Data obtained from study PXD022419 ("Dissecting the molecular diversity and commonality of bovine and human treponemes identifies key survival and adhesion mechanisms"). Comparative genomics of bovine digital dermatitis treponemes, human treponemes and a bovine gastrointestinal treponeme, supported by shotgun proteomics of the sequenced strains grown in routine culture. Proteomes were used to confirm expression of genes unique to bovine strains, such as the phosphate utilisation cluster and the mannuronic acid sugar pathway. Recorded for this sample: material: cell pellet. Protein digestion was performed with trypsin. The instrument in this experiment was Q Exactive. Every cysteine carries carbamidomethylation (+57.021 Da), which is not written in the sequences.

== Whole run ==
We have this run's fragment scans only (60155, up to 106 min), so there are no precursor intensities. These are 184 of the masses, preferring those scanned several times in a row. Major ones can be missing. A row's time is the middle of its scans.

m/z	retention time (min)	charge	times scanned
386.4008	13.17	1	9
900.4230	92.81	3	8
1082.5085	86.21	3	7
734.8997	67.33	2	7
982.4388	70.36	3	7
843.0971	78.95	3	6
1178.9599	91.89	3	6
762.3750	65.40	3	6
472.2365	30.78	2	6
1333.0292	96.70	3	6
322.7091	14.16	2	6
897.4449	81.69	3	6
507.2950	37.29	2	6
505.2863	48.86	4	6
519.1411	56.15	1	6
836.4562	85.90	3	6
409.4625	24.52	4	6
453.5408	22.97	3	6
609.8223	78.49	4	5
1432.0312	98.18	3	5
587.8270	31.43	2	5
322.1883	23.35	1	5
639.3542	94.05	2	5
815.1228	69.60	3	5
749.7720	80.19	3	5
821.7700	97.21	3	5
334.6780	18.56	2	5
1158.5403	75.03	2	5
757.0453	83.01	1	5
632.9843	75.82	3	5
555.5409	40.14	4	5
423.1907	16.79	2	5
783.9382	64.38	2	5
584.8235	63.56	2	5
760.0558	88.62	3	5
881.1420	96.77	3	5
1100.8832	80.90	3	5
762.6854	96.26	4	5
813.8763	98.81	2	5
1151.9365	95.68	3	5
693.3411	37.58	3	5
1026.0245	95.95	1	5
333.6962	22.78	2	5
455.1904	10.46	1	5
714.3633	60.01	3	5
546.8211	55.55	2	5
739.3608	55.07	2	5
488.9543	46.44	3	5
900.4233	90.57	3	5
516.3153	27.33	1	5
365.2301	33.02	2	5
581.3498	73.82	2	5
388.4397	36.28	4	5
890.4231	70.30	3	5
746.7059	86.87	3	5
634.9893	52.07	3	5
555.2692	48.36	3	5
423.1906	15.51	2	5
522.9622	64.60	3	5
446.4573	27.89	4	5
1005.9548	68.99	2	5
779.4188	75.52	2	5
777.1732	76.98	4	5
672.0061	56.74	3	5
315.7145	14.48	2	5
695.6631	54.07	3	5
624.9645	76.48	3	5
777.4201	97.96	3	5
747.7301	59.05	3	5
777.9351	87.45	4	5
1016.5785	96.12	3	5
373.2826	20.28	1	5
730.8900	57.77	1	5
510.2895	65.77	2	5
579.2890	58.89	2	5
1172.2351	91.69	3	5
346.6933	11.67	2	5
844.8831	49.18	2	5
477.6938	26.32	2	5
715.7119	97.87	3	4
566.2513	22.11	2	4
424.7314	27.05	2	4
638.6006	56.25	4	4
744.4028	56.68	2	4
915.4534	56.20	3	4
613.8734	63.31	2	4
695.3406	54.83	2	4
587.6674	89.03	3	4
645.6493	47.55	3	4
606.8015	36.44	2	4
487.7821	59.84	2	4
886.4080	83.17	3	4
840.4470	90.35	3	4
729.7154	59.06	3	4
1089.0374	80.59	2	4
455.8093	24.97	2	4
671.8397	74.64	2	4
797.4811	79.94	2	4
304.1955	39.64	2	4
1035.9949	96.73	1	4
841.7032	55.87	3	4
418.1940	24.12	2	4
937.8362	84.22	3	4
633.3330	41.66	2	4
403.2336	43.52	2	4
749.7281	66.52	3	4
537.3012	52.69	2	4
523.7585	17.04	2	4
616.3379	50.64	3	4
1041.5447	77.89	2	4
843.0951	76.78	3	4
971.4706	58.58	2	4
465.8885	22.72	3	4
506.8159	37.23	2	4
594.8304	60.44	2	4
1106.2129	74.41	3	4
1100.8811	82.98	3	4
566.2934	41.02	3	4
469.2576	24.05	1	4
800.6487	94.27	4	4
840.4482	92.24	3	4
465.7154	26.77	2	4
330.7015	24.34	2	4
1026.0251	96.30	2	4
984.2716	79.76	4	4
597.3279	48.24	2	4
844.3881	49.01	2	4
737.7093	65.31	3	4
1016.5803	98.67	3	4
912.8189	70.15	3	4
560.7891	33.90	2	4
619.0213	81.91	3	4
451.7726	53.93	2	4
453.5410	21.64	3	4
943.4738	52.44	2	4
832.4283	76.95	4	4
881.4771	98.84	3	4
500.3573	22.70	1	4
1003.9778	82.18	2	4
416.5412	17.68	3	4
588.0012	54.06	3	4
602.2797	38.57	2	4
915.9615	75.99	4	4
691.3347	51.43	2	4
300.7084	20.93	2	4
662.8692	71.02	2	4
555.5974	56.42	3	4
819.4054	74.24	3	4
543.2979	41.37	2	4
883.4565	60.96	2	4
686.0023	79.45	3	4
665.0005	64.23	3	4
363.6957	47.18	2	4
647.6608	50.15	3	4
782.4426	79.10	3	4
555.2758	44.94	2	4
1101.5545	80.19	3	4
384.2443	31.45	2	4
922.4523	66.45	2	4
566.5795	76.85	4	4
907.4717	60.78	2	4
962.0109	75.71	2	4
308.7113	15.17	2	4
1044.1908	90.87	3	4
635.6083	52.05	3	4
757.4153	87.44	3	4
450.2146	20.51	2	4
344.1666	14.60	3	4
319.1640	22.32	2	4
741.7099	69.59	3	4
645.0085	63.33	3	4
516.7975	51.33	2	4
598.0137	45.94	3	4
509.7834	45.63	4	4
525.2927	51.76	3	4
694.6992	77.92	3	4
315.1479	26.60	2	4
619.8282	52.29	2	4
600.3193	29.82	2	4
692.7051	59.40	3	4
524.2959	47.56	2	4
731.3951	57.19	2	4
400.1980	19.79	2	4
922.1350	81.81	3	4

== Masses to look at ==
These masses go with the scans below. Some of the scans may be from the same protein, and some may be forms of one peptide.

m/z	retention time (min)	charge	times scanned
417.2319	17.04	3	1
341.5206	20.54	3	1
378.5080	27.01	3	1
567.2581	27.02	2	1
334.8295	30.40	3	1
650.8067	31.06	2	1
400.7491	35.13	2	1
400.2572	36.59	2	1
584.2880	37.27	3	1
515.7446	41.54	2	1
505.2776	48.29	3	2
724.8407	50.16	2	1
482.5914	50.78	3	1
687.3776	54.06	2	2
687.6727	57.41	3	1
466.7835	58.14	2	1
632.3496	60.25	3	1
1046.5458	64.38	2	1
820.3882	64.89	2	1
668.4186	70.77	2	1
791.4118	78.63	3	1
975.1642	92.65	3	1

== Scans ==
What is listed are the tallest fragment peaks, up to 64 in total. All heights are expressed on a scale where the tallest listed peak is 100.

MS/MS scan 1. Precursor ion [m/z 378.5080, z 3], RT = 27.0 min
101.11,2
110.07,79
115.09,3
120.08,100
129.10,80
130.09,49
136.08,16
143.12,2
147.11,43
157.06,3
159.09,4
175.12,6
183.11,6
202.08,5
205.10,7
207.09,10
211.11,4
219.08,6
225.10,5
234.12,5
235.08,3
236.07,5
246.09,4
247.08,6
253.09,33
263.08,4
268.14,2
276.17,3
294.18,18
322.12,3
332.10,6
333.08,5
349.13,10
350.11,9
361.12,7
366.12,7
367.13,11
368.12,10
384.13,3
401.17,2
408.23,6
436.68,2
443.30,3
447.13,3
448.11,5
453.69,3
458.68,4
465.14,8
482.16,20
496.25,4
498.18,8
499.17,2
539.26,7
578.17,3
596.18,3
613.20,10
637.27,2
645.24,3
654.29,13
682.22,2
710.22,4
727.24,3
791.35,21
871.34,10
Explained peaks:
147.11	y1 +K
294.18	y2 +F
408.23	y3 +N
539.26	y4 +M
654.29	y5 +D
791.35	y6 +H
453.69	y7^2 +D
129.10	y1-H2O
130.09	y1-NH3
276.17	y2-H2O
637.27	y5-NH3
211.11	b2-NH3
219.08	DM-CO internal
225.10	DH-CO internal
246.09	MN internal
247.08	DM internal
253.09	DH internal
361.12	DMN internal
367.13	NDH internal
368.12	DHD internal
384.13	HDM internal
482.16	NDHD internal
498.18	HDMN internal
101.11	imm K
110.07	imm H
120.08	imm F
Plausible peptides: {"INDHDMNFK": "99%"}

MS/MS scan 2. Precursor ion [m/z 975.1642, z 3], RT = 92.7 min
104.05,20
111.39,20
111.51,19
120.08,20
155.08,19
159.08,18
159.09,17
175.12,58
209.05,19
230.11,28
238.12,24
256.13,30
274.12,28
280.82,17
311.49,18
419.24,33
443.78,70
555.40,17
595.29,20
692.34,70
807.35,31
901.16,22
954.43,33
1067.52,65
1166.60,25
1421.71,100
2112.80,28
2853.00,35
Explained peaks:
175.12	y1 +R
419.24	y3 +MI
692.34	y6 +TGD
807.35	y7 +D
954.43	y8 +F
1067.52	y9 +L
1166.60	y10 +V
1421.71	y13 +PGT
159.08	b2 +TG
230.11	b3 +A
155.08	PG internal
238.12	PGT-H2O internal
256.13	PGT internal
274.12	LC internal
104.05	imm M
120.08	imm F
Plausible peptides: {"TGAVLCLIDLDTVMPGTVLFDTGDMIR": "90%"}

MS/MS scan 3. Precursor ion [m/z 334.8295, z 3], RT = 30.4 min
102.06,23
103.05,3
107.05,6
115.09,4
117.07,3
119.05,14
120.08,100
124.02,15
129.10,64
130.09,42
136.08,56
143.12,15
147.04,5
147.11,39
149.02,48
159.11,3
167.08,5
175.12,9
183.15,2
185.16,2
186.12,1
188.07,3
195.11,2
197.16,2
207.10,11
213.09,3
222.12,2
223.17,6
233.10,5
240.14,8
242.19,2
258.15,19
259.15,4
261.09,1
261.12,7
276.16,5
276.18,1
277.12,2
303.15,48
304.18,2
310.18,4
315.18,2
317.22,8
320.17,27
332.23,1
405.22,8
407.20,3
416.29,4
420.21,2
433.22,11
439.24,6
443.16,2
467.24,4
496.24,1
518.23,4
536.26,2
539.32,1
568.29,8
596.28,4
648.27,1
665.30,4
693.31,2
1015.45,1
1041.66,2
Explained peaks:
147.11	y1 +K
276.16	y2 +E
407.20	y3 +M
420.21	y6^2 +RFE
320.17	b2 +YR
467.24	b3 +F
596.28	b4 +E
129.10	y1-H2O
130.09	y1-NH3
258.15	y2-H2O
518.23	y4-H2O
303.15	b2-NH3
439.24	a3
568.29	a4
276.18	RF-CO internal
277.12	FE internal
304.18	RF internal
433.22	RFE internal
102.06	imm E
120.08	imm F
136.08	imm Y
Plausible peptides: {"YRFEMEK": "99%"}

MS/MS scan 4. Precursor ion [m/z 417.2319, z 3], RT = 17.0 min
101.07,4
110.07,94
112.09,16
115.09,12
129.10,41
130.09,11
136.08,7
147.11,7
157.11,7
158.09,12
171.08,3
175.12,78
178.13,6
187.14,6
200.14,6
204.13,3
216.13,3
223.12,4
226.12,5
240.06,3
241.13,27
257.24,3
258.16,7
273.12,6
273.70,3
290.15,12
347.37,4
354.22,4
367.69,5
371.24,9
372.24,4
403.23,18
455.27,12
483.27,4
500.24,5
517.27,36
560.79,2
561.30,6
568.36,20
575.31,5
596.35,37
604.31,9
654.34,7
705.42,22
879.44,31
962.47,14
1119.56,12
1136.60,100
Explained peaks:
175.12	y1 +R
290.15	y2 +D
403.23	y3 +L
517.27	y4 +N
654.34	y5 +H
879.44	y7 +PQ
1136.60	y9 +TR
371.24	b3 +ITR
596.35	b5 +PQ
157.11	y1-H2O
158.09	y1-NH3
273.12	y2-NH3
500.24	y4-NH3
1119.56	y9-NH3
354.22	b3-NH3
187.14	a2
568.36	a5
226.12	PQ internal
258.16	TR internal
101.07	imm Q
110.07	imm H
112.09	imm R-NH3
Plausible peptides: {"ITRPQHNLDR": "99%"}

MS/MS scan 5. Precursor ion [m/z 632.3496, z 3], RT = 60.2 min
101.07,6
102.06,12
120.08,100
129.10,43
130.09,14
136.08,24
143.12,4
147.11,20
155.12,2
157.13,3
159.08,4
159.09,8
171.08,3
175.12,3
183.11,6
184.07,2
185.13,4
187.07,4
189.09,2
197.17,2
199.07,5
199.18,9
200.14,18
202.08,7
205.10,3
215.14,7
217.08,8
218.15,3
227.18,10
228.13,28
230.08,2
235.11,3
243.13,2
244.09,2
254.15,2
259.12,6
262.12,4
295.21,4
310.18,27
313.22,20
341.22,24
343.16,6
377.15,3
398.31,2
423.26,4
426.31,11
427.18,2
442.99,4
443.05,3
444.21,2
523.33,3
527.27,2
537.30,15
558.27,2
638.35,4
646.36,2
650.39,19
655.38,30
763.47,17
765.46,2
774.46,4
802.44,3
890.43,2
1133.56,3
Explained peaks:
147.11	y1 +K
310.18	y2 +Y
423.26	y3 +I
537.30	y4 +N
650.39	y5 +I
763.47	y6 +L
200.14	b2 +KA
313.22	b3 +I
426.31	b4 +I
655.38	b6 +ND
802.44	b7 +F
129.10	y1-H2O
130.09	y1-NH3
183.11	b2-NH3
295.21	b3-H2O
638.35	b6-NH3
558.27	b10-NH3^2
398.31	a4
774.46	a7
157.13	AI-CO internal
184.07	NS-H2O internal
185.13	AI internal
189.09	SE-CO internal
199.07	SE-H2O internal
199.18	II-CO internal
202.08	NS internal
215.14	EL-CO internal
217.08	SE internal
227.18	II internal
228.13	IN internal
230.08	ND internal
243.13	EL internal
262.12	FN internal
341.22	IIN internal
343.16	IND internal
377.15	NDF internal
444.21	NSEL internal
102.06	imm E
120.08	imm F
136.08	imm Y
Plausible peptides: {"KAIINDFNSELINIYK": "99%"}

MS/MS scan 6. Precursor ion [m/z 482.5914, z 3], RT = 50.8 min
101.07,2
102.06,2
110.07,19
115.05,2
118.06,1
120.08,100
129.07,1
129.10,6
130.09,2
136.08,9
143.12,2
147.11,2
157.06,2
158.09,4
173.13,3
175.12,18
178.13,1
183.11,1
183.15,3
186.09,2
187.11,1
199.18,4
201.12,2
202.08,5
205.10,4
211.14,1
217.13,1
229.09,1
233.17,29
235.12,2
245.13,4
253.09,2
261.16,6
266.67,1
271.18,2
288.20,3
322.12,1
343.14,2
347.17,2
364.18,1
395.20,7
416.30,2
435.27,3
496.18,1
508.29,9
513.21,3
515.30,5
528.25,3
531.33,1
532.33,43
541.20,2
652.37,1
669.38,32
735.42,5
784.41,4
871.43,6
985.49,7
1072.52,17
Explained peaks:
175.12	y1 +R
288.20	y2 +I
435.27	y3 +F
532.33	y4 +P
266.67	y4^2
669.38	y5 +H
784.41	y6 +D
871.43	y7 +S
985.49	y8 +N
1072.52	y9 +S
261.16	b2 +FL
158.09	y1-NH3
271.18	y2-NH3
515.30	y4-NH3
528.25	y9-NH3^2
233.17	a2
173.13	LS-CO internal
183.11	LS-H2O internal
201.12	LS internal
202.08	SN internal
217.13	PF-CO internal
235.12	HP internal
245.13	PF internal
253.09	DH internal
110.07	imm H
120.08	imm F
Plausible peptides: {"FLLSNSDHPFIR": "99%"}

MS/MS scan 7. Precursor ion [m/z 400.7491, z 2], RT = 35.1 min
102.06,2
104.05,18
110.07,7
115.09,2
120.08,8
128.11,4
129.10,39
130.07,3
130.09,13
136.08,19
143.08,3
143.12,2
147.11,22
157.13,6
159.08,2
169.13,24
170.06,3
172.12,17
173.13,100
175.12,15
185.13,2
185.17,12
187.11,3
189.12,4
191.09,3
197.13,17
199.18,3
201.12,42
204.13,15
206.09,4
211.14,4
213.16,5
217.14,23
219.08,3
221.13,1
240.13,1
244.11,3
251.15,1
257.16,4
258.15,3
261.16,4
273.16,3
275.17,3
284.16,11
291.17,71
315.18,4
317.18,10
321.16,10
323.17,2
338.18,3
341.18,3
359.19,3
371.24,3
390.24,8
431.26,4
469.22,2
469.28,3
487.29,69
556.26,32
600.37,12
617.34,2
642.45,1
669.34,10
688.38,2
Explained peaks:
147.11	y1 +K
204.13	y2 +G
291.17	y3 +S
390.24	y4 +V
487.29	y5 +P
600.37	y6 +I
201.12	b2 +SL
129.10	y1-H2O
130.09	y1-NH3
187.11	y2-NH3
273.16	y3-H2O
469.28	y5-H2O
173.13	a2
169.13	PV-CO internal
197.13	PV internal
211.14	IP internal
284.16	PVS internal
341.18	PVSG internal
Plausible peptides: {"SLIPVSGK": "99%"}

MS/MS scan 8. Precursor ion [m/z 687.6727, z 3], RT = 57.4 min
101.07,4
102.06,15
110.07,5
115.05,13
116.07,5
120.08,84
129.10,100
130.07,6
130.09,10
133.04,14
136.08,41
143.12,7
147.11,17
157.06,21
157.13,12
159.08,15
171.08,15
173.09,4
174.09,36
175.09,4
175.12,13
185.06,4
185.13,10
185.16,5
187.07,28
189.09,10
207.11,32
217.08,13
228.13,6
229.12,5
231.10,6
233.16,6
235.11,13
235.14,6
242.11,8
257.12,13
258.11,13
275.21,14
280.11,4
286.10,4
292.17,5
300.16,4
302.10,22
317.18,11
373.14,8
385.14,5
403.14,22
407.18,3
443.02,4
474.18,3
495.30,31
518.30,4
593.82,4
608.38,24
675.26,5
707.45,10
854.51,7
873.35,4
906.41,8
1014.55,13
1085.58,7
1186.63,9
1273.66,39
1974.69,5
Explained peaks:
147.11	y1 +K
275.21	y2 +K
495.30	y4 +GY
608.38	y5 +L
707.45	y6 +V
854.51	y7 +F
1014.55	y8 +C
1085.58	y9 +A
1186.63	y10 +T
593.82	y10^2
1273.66	y11 +S
675.26	b7
129.10	y1-H2O
130.09	y1-NH3
185.06	b2-NH3
286.10	b3-NH3
174.09	a2
258.11	ADA internal
300.16	DAL internal
302.10	DAD internal
373.14	DADA internal
403.14	TDAD internal
407.18	CFV internal
120.08	imm F
133.04	imm C(cam)
136.08	imm Y
Plausible peptides: {"NSTDADALSTACFVLGYKK": "99%"}

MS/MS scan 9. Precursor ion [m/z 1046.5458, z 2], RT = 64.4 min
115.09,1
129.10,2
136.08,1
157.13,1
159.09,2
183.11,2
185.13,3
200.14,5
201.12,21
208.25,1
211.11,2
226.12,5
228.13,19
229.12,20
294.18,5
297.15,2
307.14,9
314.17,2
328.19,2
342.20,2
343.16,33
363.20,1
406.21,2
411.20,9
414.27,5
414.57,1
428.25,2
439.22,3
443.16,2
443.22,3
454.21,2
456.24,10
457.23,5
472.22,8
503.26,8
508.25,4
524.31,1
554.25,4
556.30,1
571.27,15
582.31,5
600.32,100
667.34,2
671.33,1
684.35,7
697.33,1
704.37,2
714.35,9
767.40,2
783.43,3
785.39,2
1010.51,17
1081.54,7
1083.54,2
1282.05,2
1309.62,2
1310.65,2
Explained peaks:
307.14	y2 +CK
406.21	y3 +V
503.26	y4 +P
600.32	y5 +P
714.35	y6 +N
785.39	y7 +A
1010.51	y9 +PQ
1081.54	y10 +A
229.12	b2 +DI
343.16	b3 +N
456.24	b4 +L
571.27	b5 +D
684.35	b6 +L
783.43	b7 +V
129.10	y1-H2O
697.33	y6-NH3
582.31	y11-NH3^2
211.11	b2-H2O
439.22	b4-NH3
554.25	b5-NH3
667.34	b6-NH3
201.12	a2
428.25	a4
200.14	IN-CO internal
226.12	PQ internal
228.13	IN internal
294.18	PPV internal
297.15	APQ internal
328.19	DLV internal
342.20	LDL internal
411.20	PQAN internal
454.21	PPVC internal
457.23	DLVE internal
Plausible peptides: {"DINLDLVEVAPQANPPVCK": "99%"}

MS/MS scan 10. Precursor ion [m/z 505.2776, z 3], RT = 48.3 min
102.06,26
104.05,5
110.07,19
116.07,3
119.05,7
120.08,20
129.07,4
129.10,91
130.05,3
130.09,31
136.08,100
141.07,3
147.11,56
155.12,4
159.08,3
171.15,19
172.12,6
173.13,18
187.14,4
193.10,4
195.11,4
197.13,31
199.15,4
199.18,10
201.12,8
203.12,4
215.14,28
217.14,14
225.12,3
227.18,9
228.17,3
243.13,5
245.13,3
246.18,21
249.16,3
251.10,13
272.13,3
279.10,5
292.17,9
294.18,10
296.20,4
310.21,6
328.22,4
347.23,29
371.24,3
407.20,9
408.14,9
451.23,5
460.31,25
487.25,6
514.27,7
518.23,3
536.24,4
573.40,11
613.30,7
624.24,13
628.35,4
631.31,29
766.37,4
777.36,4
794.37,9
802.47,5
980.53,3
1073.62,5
Explained peaks:
147.11	y1 +K
246.18	y2 +V
347.23	y3 +T
460.31	y4 +I
573.40	y5 +I
980.53	y8 +DYE
243.13	b2 +EL
129.10	y1-H2O
130.09	y1-NH3
228.17	y2-H2O
225.12	b2-H2O
631.31	b5-H2O
794.37	b6-H2O
102.06	a1
215.14	a2
173.13	TV-CO internal
199.18	II-CO internal
201.12	TV internal
227.18	II internal
251.10	DY-CO internal
279.10	DY internal
292.17	YK internal
310.21	IIT-H2O internal
328.22	IIT internal
407.20	YKD internal
408.14	DYE internal
536.24	KDYE internal
136.08	imm Y
Plausible peptides: {"ELYKDYEIITVK": "99%"}

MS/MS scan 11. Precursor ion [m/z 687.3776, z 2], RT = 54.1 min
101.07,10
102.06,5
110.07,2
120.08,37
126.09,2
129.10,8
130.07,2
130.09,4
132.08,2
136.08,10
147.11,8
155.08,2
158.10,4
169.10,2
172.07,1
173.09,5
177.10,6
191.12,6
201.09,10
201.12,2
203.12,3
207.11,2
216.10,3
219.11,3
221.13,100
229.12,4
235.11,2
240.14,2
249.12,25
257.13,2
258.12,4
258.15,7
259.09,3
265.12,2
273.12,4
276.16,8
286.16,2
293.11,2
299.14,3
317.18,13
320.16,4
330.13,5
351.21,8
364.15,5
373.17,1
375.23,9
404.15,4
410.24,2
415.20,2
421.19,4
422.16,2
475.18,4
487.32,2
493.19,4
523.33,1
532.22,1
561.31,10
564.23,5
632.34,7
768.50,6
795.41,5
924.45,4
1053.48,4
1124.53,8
Explained peaks:
147.11	y1 +K
487.32	y5
768.50	y8 +PAI
216.10	b2 +TN
273.12	b3 +G
129.10	y1-H2O
130.09	y1-NH3
120.08	imm F
Plausible peptides: {"TNGAFDPAIGAIVK": "90%"}
Further peaks fit a co-eluting peptide: TFAEEYAWVEK (2+), giving b2 249.12, y2 276.16, b3 320.16, y3 375.23, y4 561.31, y5 632.34, y6 795.41, y7 924.45, y8 1053.48, y9 1124.53

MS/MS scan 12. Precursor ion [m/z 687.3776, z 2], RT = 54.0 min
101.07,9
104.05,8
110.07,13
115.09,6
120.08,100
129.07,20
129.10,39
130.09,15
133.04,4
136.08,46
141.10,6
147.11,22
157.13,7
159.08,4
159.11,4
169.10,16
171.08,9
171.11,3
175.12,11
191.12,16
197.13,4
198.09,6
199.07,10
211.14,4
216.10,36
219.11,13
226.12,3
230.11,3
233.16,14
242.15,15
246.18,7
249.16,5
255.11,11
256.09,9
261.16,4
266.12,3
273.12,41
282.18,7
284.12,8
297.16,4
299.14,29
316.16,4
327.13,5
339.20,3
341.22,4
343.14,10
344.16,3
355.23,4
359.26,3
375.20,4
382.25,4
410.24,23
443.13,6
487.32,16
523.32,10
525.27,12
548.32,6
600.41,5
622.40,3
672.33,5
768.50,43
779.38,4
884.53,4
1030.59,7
The same precursor as scan 11 and at about the same time. Recurring here: that scan's b2, b3, y1, y5 and y8.
Explained peaks:
147.11	y1 +K
246.18	y2 +V
359.26	y3 +I
487.32	y5 +GA
600.41	y6 +I
768.50	y8 +PA
1030.59	y10 +FD
216.10	b2 +TN
273.12	b3 +G
344.16	b4 +A
129.10	y1-H2O
130.09	y1-NH3
198.09	b2-H2O
199.07	b2-NH3
255.11	b3-H2O
256.09	b3-NH3
327.13	b4-NH3
316.16	a4
101.07	GA-CO internal
129.07	GA internal
141.10	PA-CO internal
169.10	PA internal
171.11	IG internal
191.12	AF-CO internal
219.11	AF internal
242.15	AIG internal
282.18	PAI internal
284.12	DPA internal
339.20	PAIG internal
355.23	IGAI internal
410.24	PAIGA internal
523.32	PAIGAI internal
120.08	imm F
Plausible peptides: {"TNGAFDPAIGAIVK": "99%"}

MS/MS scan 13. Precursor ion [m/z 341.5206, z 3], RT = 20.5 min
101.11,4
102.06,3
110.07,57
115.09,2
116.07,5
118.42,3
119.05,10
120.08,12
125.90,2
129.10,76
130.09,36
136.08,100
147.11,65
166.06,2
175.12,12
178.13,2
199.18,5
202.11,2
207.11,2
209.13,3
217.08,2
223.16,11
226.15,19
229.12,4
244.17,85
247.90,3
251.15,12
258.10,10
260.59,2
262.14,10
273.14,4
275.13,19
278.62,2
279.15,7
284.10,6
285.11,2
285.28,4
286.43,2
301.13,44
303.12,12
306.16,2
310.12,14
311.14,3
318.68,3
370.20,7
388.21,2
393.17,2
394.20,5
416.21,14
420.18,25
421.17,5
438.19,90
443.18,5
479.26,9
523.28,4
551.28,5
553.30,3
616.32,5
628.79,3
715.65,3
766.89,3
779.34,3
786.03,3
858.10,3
Explained peaks:
147.11	y1 +K
244.17	y2 +P
301.13	b2 +YH
438.19	b3 +H
551.28	b4 +I
129.10	y1-H2O
130.09	y1-NH3
226.15	y2-H2O
420.18	b3-H2O
273.14	a2
523.28	a4
223.16	HI-CO internal
229.12	ID internal
251.15	HI internal
275.13	HH internal
479.26	HIID internal
101.11	imm K
110.07	imm H
136.08	imm Y
Plausible peptides: {"YHHIIDPK": "65%", "none of these": "35%"}

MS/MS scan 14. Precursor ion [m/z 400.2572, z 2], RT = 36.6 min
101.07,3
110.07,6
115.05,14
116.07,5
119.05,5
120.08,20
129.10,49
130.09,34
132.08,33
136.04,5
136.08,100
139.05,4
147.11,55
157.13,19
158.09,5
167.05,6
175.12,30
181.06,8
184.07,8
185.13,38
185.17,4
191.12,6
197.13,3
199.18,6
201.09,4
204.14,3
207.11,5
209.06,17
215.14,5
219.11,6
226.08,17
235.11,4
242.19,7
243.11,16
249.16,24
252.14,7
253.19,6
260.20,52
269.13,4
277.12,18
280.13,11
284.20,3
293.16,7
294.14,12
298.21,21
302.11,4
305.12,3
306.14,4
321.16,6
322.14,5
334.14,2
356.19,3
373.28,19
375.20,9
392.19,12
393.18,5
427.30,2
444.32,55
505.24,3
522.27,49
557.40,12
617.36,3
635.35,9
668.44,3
Explained peaks:
147.11	y1 +K
260.20	y2 +L
373.28	y3 +L
444.32	y4 +A
557.40	y5 +I
243.11	b2 +NQ
356.19	b3 +I
129.10	y1-H2O
130.09	y1-NH3
242.19	y2-H2O
668.44	y6-NH3
226.08	b2-NH3
298.21	IAL internal
101.07	imm Q
Plausible peptides: {"NQIALLK": "99%"}

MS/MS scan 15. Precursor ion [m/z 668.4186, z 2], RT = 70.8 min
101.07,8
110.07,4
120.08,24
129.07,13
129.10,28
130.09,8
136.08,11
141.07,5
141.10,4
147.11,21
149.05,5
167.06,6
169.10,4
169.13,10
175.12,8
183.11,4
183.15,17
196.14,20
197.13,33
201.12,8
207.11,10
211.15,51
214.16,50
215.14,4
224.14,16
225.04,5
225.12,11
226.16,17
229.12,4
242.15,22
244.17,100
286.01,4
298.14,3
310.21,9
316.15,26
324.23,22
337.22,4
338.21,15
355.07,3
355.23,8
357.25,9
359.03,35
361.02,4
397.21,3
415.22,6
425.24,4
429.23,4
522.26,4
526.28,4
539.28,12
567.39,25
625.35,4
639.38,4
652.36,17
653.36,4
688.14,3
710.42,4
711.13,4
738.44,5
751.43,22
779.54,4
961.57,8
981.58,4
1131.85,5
Explained peaks:
147.11	y1 +K
244.17	y2 +P
357.25	y3 +I
567.39	y5 +PL
779.54	y7 +IV
242.15	b2 +QL
355.23	b3 +L
129.10	y1-H2O
130.09	y1-NH3
226.16	y2-H2O
224.14	b2-H2O
225.12	b2-NH3
337.22	b3-H2O
338.21	b3-NH3
425.24	b4-NH3
539.28	b5-H2O
652.36	b6-H2O
653.36	b6-NH3
751.43	b7-H2O
961.57	b9-H2O
101.07	a1
214.16	a2
169.13	VP-CO internal
183.11	LS-H2O internal
183.15	PL-CO internal
197.13	VP internal
201.12	LS internal
211.15	PL internal
229.12	DI internal
298.14	LSD-H2O internal
310.21	IVP internal
316.15	LSD internal
324.23	PLI internal
415.22	SDIV internal
429.23	LLSD internal
Plausible peptides: {"QLLSDIVPLIPK": "99%"}

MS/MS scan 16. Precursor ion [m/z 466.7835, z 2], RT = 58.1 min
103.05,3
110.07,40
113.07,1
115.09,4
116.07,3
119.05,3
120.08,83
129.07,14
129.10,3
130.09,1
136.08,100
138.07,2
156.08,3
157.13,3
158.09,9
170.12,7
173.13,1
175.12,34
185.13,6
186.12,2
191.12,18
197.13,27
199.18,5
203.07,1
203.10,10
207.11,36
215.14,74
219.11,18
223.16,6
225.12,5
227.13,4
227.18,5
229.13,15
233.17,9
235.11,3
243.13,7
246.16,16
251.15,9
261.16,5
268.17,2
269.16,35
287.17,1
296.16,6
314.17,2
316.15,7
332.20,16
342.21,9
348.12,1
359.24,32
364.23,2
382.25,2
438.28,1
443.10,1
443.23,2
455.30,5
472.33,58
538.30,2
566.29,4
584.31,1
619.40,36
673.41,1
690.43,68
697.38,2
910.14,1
Explained peaks:
175.12	y1 +R
246.16	y2 +A
359.24	y3 +L
472.33	y4 +L
619.40	y5 +F
690.43	y6 +A
243.13	b2 +EI
314.17	b3 +A
158.09	y1-NH3
229.13	y2-NH3
342.21	y3-NH3
455.30	y4-NH3
673.41	y6-NH3
225.12	b2-H2O
296.16	b3-H2O
443.23	b4-H2O
215.14	a2
157.13	IA-CO internal
185.13	IA internal
191.12	AF-CO internal
199.18	LL-CO internal
219.11	AF internal
227.18	LL internal
233.17	FL-CO internal
261.16	FL internal
332.20	IAF internal
120.08	imm F
Plausible peptides: {"EIAFLLAR": "99%"}

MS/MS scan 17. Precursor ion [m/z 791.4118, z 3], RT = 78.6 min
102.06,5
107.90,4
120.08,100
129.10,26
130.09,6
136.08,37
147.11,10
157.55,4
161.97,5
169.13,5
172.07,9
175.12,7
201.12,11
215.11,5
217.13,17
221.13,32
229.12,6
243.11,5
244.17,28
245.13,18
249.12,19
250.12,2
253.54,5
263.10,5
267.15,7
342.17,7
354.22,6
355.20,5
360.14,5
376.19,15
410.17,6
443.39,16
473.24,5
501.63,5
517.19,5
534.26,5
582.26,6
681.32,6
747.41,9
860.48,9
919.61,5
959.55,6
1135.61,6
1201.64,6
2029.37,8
Explained peaks:
147.11	y1 +K
244.17	y2 +P
747.41	y6
860.48	y7 +I
959.55	y8 +V
1201.64	y12
249.12	b2 +TF
129.10	y1-H2O
130.09	y1-NH3
354.22	y3-H2O
355.20	y3-NH3
582.26	b5-H2O
681.32	b6-H2O
221.13	a2
172.07	GGG internal
201.12	VE-CO internal
217.13	PF-CO internal
229.12	VE internal
243.11	GGGA internal
245.13	PF internal
263.10	FD internal
376.19	IFD internal
473.24	VEPF internal
102.06	imm E
120.08	imm F
136.08	imm Y
Plausible peptides: {"TFSTYVEPFVGGGAVIFDIQPK": "90%"}

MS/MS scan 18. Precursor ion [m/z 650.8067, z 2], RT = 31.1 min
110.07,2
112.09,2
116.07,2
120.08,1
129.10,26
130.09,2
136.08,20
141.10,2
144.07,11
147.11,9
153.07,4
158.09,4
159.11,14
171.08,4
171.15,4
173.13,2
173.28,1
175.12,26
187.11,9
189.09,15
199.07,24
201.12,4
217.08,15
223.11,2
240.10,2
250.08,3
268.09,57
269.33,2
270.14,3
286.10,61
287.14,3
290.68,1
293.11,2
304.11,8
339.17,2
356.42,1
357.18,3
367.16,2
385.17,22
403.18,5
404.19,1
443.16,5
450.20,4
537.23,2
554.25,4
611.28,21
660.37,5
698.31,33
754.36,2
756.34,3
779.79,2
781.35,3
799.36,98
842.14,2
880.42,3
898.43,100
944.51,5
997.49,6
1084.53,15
Explained peaks:
175.12	y1 +R
554.25	y4 +SYE
611.28	y5 +G
698.31	y6 +S
799.36	y7 +T
898.43	y8 +V
997.49	y9 +V
1084.53	y10 +S
217.08	b2 +DT
304.11	b3 +S
403.18	b4 +V
158.09	y1-NH3
287.14	y2-NH3
450.20	y3-NH3
537.23	y4-NH3
781.35	y7-H2O
880.42	y8-H2O
199.07	b2-H2O
286.10	b3-H2O
385.17	b4-H2O
189.09	a2
159.11	SV-CO internal
173.13	VT-CO internal
187.11	SV internal
201.12	VT internal
293.11	YE internal
112.09	imm R-NH3
136.08	imm Y
Plausible peptides: {"DTSVVTSGSYER": "99%"}

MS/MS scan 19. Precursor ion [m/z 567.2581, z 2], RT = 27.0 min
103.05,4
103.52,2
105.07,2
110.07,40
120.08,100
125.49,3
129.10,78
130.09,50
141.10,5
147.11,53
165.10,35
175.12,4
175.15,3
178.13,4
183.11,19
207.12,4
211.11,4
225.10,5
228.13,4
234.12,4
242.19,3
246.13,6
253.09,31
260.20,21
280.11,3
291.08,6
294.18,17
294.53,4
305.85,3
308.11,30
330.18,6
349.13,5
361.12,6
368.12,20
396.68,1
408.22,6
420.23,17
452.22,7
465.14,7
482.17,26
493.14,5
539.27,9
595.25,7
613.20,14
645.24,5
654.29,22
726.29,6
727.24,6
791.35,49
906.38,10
The same neutral mass as scan 1, in a different charge state and at about the same time. The peaks in common include that scan's y1, y2, y3, y4, y5 and y6.
Explained peaks:
147.11	y1 +K
294.18	y2 +F
408.22	y3 +N
539.27	y4 +M
654.29	y5 +D
791.35	y6 +H
906.38	y7 +D
228.13	b2 +IN
595.25	b5 +DHD
726.29	b6 +M
129.10	y1-H2O
130.09	y1-NH3
211.11	b2-NH3
225.10	DH-CO internal
253.09	DH internal
361.12	DMN internal
368.12	DHD internal
482.17	NDHD internal
110.07	imm H
120.08	imm F
Plausible peptides: {"INDHDMNFK": "99%"}

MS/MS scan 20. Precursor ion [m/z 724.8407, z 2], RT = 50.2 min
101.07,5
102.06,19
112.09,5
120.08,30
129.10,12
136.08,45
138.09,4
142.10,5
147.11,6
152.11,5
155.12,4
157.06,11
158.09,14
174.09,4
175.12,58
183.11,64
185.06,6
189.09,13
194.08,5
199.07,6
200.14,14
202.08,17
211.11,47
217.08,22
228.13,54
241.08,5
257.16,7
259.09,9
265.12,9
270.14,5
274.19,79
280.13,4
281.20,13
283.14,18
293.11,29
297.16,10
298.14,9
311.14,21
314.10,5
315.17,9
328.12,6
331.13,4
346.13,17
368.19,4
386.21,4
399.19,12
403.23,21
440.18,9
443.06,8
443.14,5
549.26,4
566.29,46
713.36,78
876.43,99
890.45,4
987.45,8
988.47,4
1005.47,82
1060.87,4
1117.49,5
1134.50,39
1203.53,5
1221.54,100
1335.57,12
Explained peaks:
175.12	y1 +R
274.19	y2 +V
403.23	y3 +E
566.29	y4 +Y
713.36	y5 +F
876.43	y6 +Y
1005.47	y7 +E
1134.50	y8 +E
1221.54	y9 +S
1335.57	y10 +N
228.13	b2 +LN
315.17	b3 +S
158.09	y1-NH3
257.16	y2-NH3
386.21	y3-NH3
549.26	y4-NH3
987.45	y7-H2O
1117.49	y8-NH3
1203.53	y9-H2O
211.11	b2-NH3
297.16	b3-H2O
298.14	b3-NH3
200.14	a2
174.09	NS-CO internal
189.09	SE-CO internal
199.07	SE-H2O internal
202.08	NS internal
217.08	SE internal
241.08	EE-H2O internal
259.09	EE internal
265.12	EY-CO internal
283.14	YF-CO internal
293.11	EY internal
311.14	YF internal
328.12	SEE-H2O internal
331.13	NSE internal
346.13	SEE internal
440.18	EYF internal
102.06	imm E
112.09	imm R-NH3
120.08	imm F
136.08	imm Y
Plausible peptides: {"LNSEEYFYEVR": "99%"}

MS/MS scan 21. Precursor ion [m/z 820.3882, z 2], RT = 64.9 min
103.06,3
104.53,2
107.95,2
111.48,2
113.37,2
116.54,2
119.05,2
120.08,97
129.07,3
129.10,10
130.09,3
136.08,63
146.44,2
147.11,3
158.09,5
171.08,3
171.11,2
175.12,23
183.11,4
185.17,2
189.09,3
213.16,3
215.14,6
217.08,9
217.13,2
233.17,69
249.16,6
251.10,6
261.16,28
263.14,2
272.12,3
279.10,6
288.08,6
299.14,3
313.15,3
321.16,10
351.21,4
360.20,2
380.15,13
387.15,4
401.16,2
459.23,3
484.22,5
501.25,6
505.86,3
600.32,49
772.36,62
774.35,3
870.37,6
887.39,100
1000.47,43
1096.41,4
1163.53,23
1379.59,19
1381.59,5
Explained peaks:
175.12	y1 +R
501.25	y3 +YY
600.32	y4 +V
772.36	y6 +GD
887.39	y7 +N(+0.98)
1000.47	y8 +L
1163.53	y9 +Y
1379.59	y11 +TD
261.16	b2 +FL
158.09	y1-NH3
321.16	y2-NH3
484.22	y3-NH3
870.37	y7-NH3
459.23	b4-H2O
233.17	a2
189.09	TD-CO internal
215.14	LT internal
217.08	TD internal
251.10	DY-CO internal
263.14	VY internal
272.12	GDV internal
279.10	DY internal
288.08	N(+0.98)GD internal
380.15	TDY internal
387.15	N(+0.98)GDV internal
120.08	imm F
136.08	imm Y
Plausible peptides: {"FLTDYLN(+0.98)GDVYYR": "99%"}

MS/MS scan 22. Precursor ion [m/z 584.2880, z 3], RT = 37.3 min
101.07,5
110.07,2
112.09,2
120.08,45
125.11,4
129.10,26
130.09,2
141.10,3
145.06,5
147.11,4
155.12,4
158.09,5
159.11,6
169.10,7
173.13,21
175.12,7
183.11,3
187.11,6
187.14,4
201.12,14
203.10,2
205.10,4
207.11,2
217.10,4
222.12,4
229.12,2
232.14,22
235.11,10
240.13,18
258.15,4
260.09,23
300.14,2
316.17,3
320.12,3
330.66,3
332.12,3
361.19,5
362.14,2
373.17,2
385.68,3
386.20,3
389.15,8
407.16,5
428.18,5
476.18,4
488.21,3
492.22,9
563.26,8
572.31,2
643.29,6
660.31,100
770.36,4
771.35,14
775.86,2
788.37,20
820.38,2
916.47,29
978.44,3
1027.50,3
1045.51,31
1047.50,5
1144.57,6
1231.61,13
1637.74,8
Explained peaks:
175.12	y1 +R
232.14	y2 +G
361.19	y3 +E
492.22	y4 +M
563.26	y5 +A
660.31	y6 +P
330.66	y6^2
788.37	y7 +Q
916.47	y8 +K
1045.51	y9 +E
1231.61	y11 +SV
775.86	y14^2 +GDF
201.12	b2 +LS
258.15	b3 +G
373.17	b4 +D
158.09	y1-NH3
643.29	y6-NH3
770.36	y7-H2O
771.35	y7-NH3
385.68	y7-H2O^2
1027.50	y9-H2O
183.11	b2-H2O
240.13	b3-H2O
173.13	a2
141.10	PA-CO internal
145.06	SG internal
159.11	SV-CO internal
169.10	PA internal
187.11	SV internal
207.11	FS-CO internal
217.10	FS-H2O internal
229.12	VE internal
235.11	FS internal
260.09	SGD internal
300.14	PAM internal
320.12	GDF internal
389.15	AMEG internal
407.16	SGDF internal
101.07	imm Q
112.09	imm R-NH3
120.08	imm F
Plausible peptides: {"LSGDFSVEKQPAMEGR": "99%"}

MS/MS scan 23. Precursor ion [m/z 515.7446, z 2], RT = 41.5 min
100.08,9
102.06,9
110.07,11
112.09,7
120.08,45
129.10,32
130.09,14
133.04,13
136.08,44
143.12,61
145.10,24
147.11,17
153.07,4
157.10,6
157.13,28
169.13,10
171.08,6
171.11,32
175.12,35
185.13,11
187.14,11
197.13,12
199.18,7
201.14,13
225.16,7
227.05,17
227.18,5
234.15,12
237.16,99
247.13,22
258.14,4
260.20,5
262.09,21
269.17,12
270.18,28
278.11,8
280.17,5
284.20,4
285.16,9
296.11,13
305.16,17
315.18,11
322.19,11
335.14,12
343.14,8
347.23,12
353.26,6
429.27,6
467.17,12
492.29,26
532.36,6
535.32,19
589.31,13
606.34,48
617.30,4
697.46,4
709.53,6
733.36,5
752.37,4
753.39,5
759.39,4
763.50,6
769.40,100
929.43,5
Explained peaks:
175.12	y1 +R
322.19	y2 +F
492.29	y4 +GL
606.34	y5 +N
769.40	y6 +Y
929.43	y7 +C
262.09	b2 +TC
305.16	y2-NH3
589.31	y5-NH3
752.37	y6-NH3
285.16	NGL internal
335.14	YNG internal
112.09	imm R-NH3
120.08	imm F
133.04	imm C(cam)
136.08	imm Y
Plausible peptides: {"TCYNGLFR": "99%"}

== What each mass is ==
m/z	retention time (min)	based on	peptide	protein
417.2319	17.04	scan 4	ITRPQHNLDR	Phosphotransferase (A0A0B7GZH8)
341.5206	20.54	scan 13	YHHIIDPK (uncertain)	apbE, if the peptide is right
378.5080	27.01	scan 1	INDHDMNFK	infC
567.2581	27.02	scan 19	INDHDMNFK	infC
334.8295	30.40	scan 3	YRFEMEK	infC
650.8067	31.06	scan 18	DTSVVTSGSYER	apbE
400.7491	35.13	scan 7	SLIPVSGK	Phosphotransferase (A0A0B7GZH8)
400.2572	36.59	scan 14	NQIALLK	Phosphotransferase (A0A0B7GZH8)
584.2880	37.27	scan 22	LSGDFSVEKQPAMEGR	infC
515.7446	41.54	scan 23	TCYNGLFR	llaDCHIA
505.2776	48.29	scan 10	ELYKDYEIITVK	llaDCHIA
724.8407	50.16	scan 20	LNSEEYFYEVR	llaDCHIA
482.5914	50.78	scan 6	FLLSNSDHPFIR	llaDCHIA
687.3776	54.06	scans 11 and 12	TNGAFDPAIGAIVK	apbE
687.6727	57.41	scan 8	NSTDADALSTACFVLGYKK	apbE
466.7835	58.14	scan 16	EIAFLLAR	Phosphotransferase (A0A0B7GZH8)
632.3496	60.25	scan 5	KAIINDFNSELINIYK	llaDCHIA
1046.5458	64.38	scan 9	DINLDLVEVAPQANPPVCK	infC
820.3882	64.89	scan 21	FLTDYLN(+0.98)GDVYYR	Phosphotransferase (A0A0B7GZH8)
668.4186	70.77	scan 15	QLLSDIVPLIPK	llaDCHIA
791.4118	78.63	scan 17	TFSTYVEPFVGGGAVIFDIQPK	llaDCHIA
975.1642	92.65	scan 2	TGAVLCLIDLDTVMPGTVLFDTGDMIR	Phosphotransferase (A0A0B7GZH8)

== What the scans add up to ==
- Scans 1, 3, 9, 19 and 22: 4 peptides of Translation initiation factor IF-3 (infC, A0A0B7H244, Treponema phagedenis). These scans cover residues 42-60, 67-73, 96-104 and 146-161 of its 174 residues.
- Scans 2, 4, 7, 14, 16 and 21: 6 peptides of Phosphotransferase (FUT82_16225, A0A0B7GZH8, Treponema phagedenis). These scans cover residues 191-198, 234-260, 303-310, 320-342 and 345-351 of its 360 residues.
- Scans 5, 6, 10, 15, 17, 20 and 23: 7 peptides of Site-specific DNA-methyltransferase (adenine-specific) (llaDCHIA, A0A0B7GY21, Treponema phagedenis). These scans cover residues 24-73, 92-102, 128-135 and 237-260 of its 284 residues.
- Scans 8, 11, 12 and 18: 3 peptides of FAD:protein FMN transferase (apbE, A0A0B7GS75, Treponema phagedenis). These scans cover residues 110-123, 236-247 and 281-299 of its 342 residues. Scan 13 may belong here too.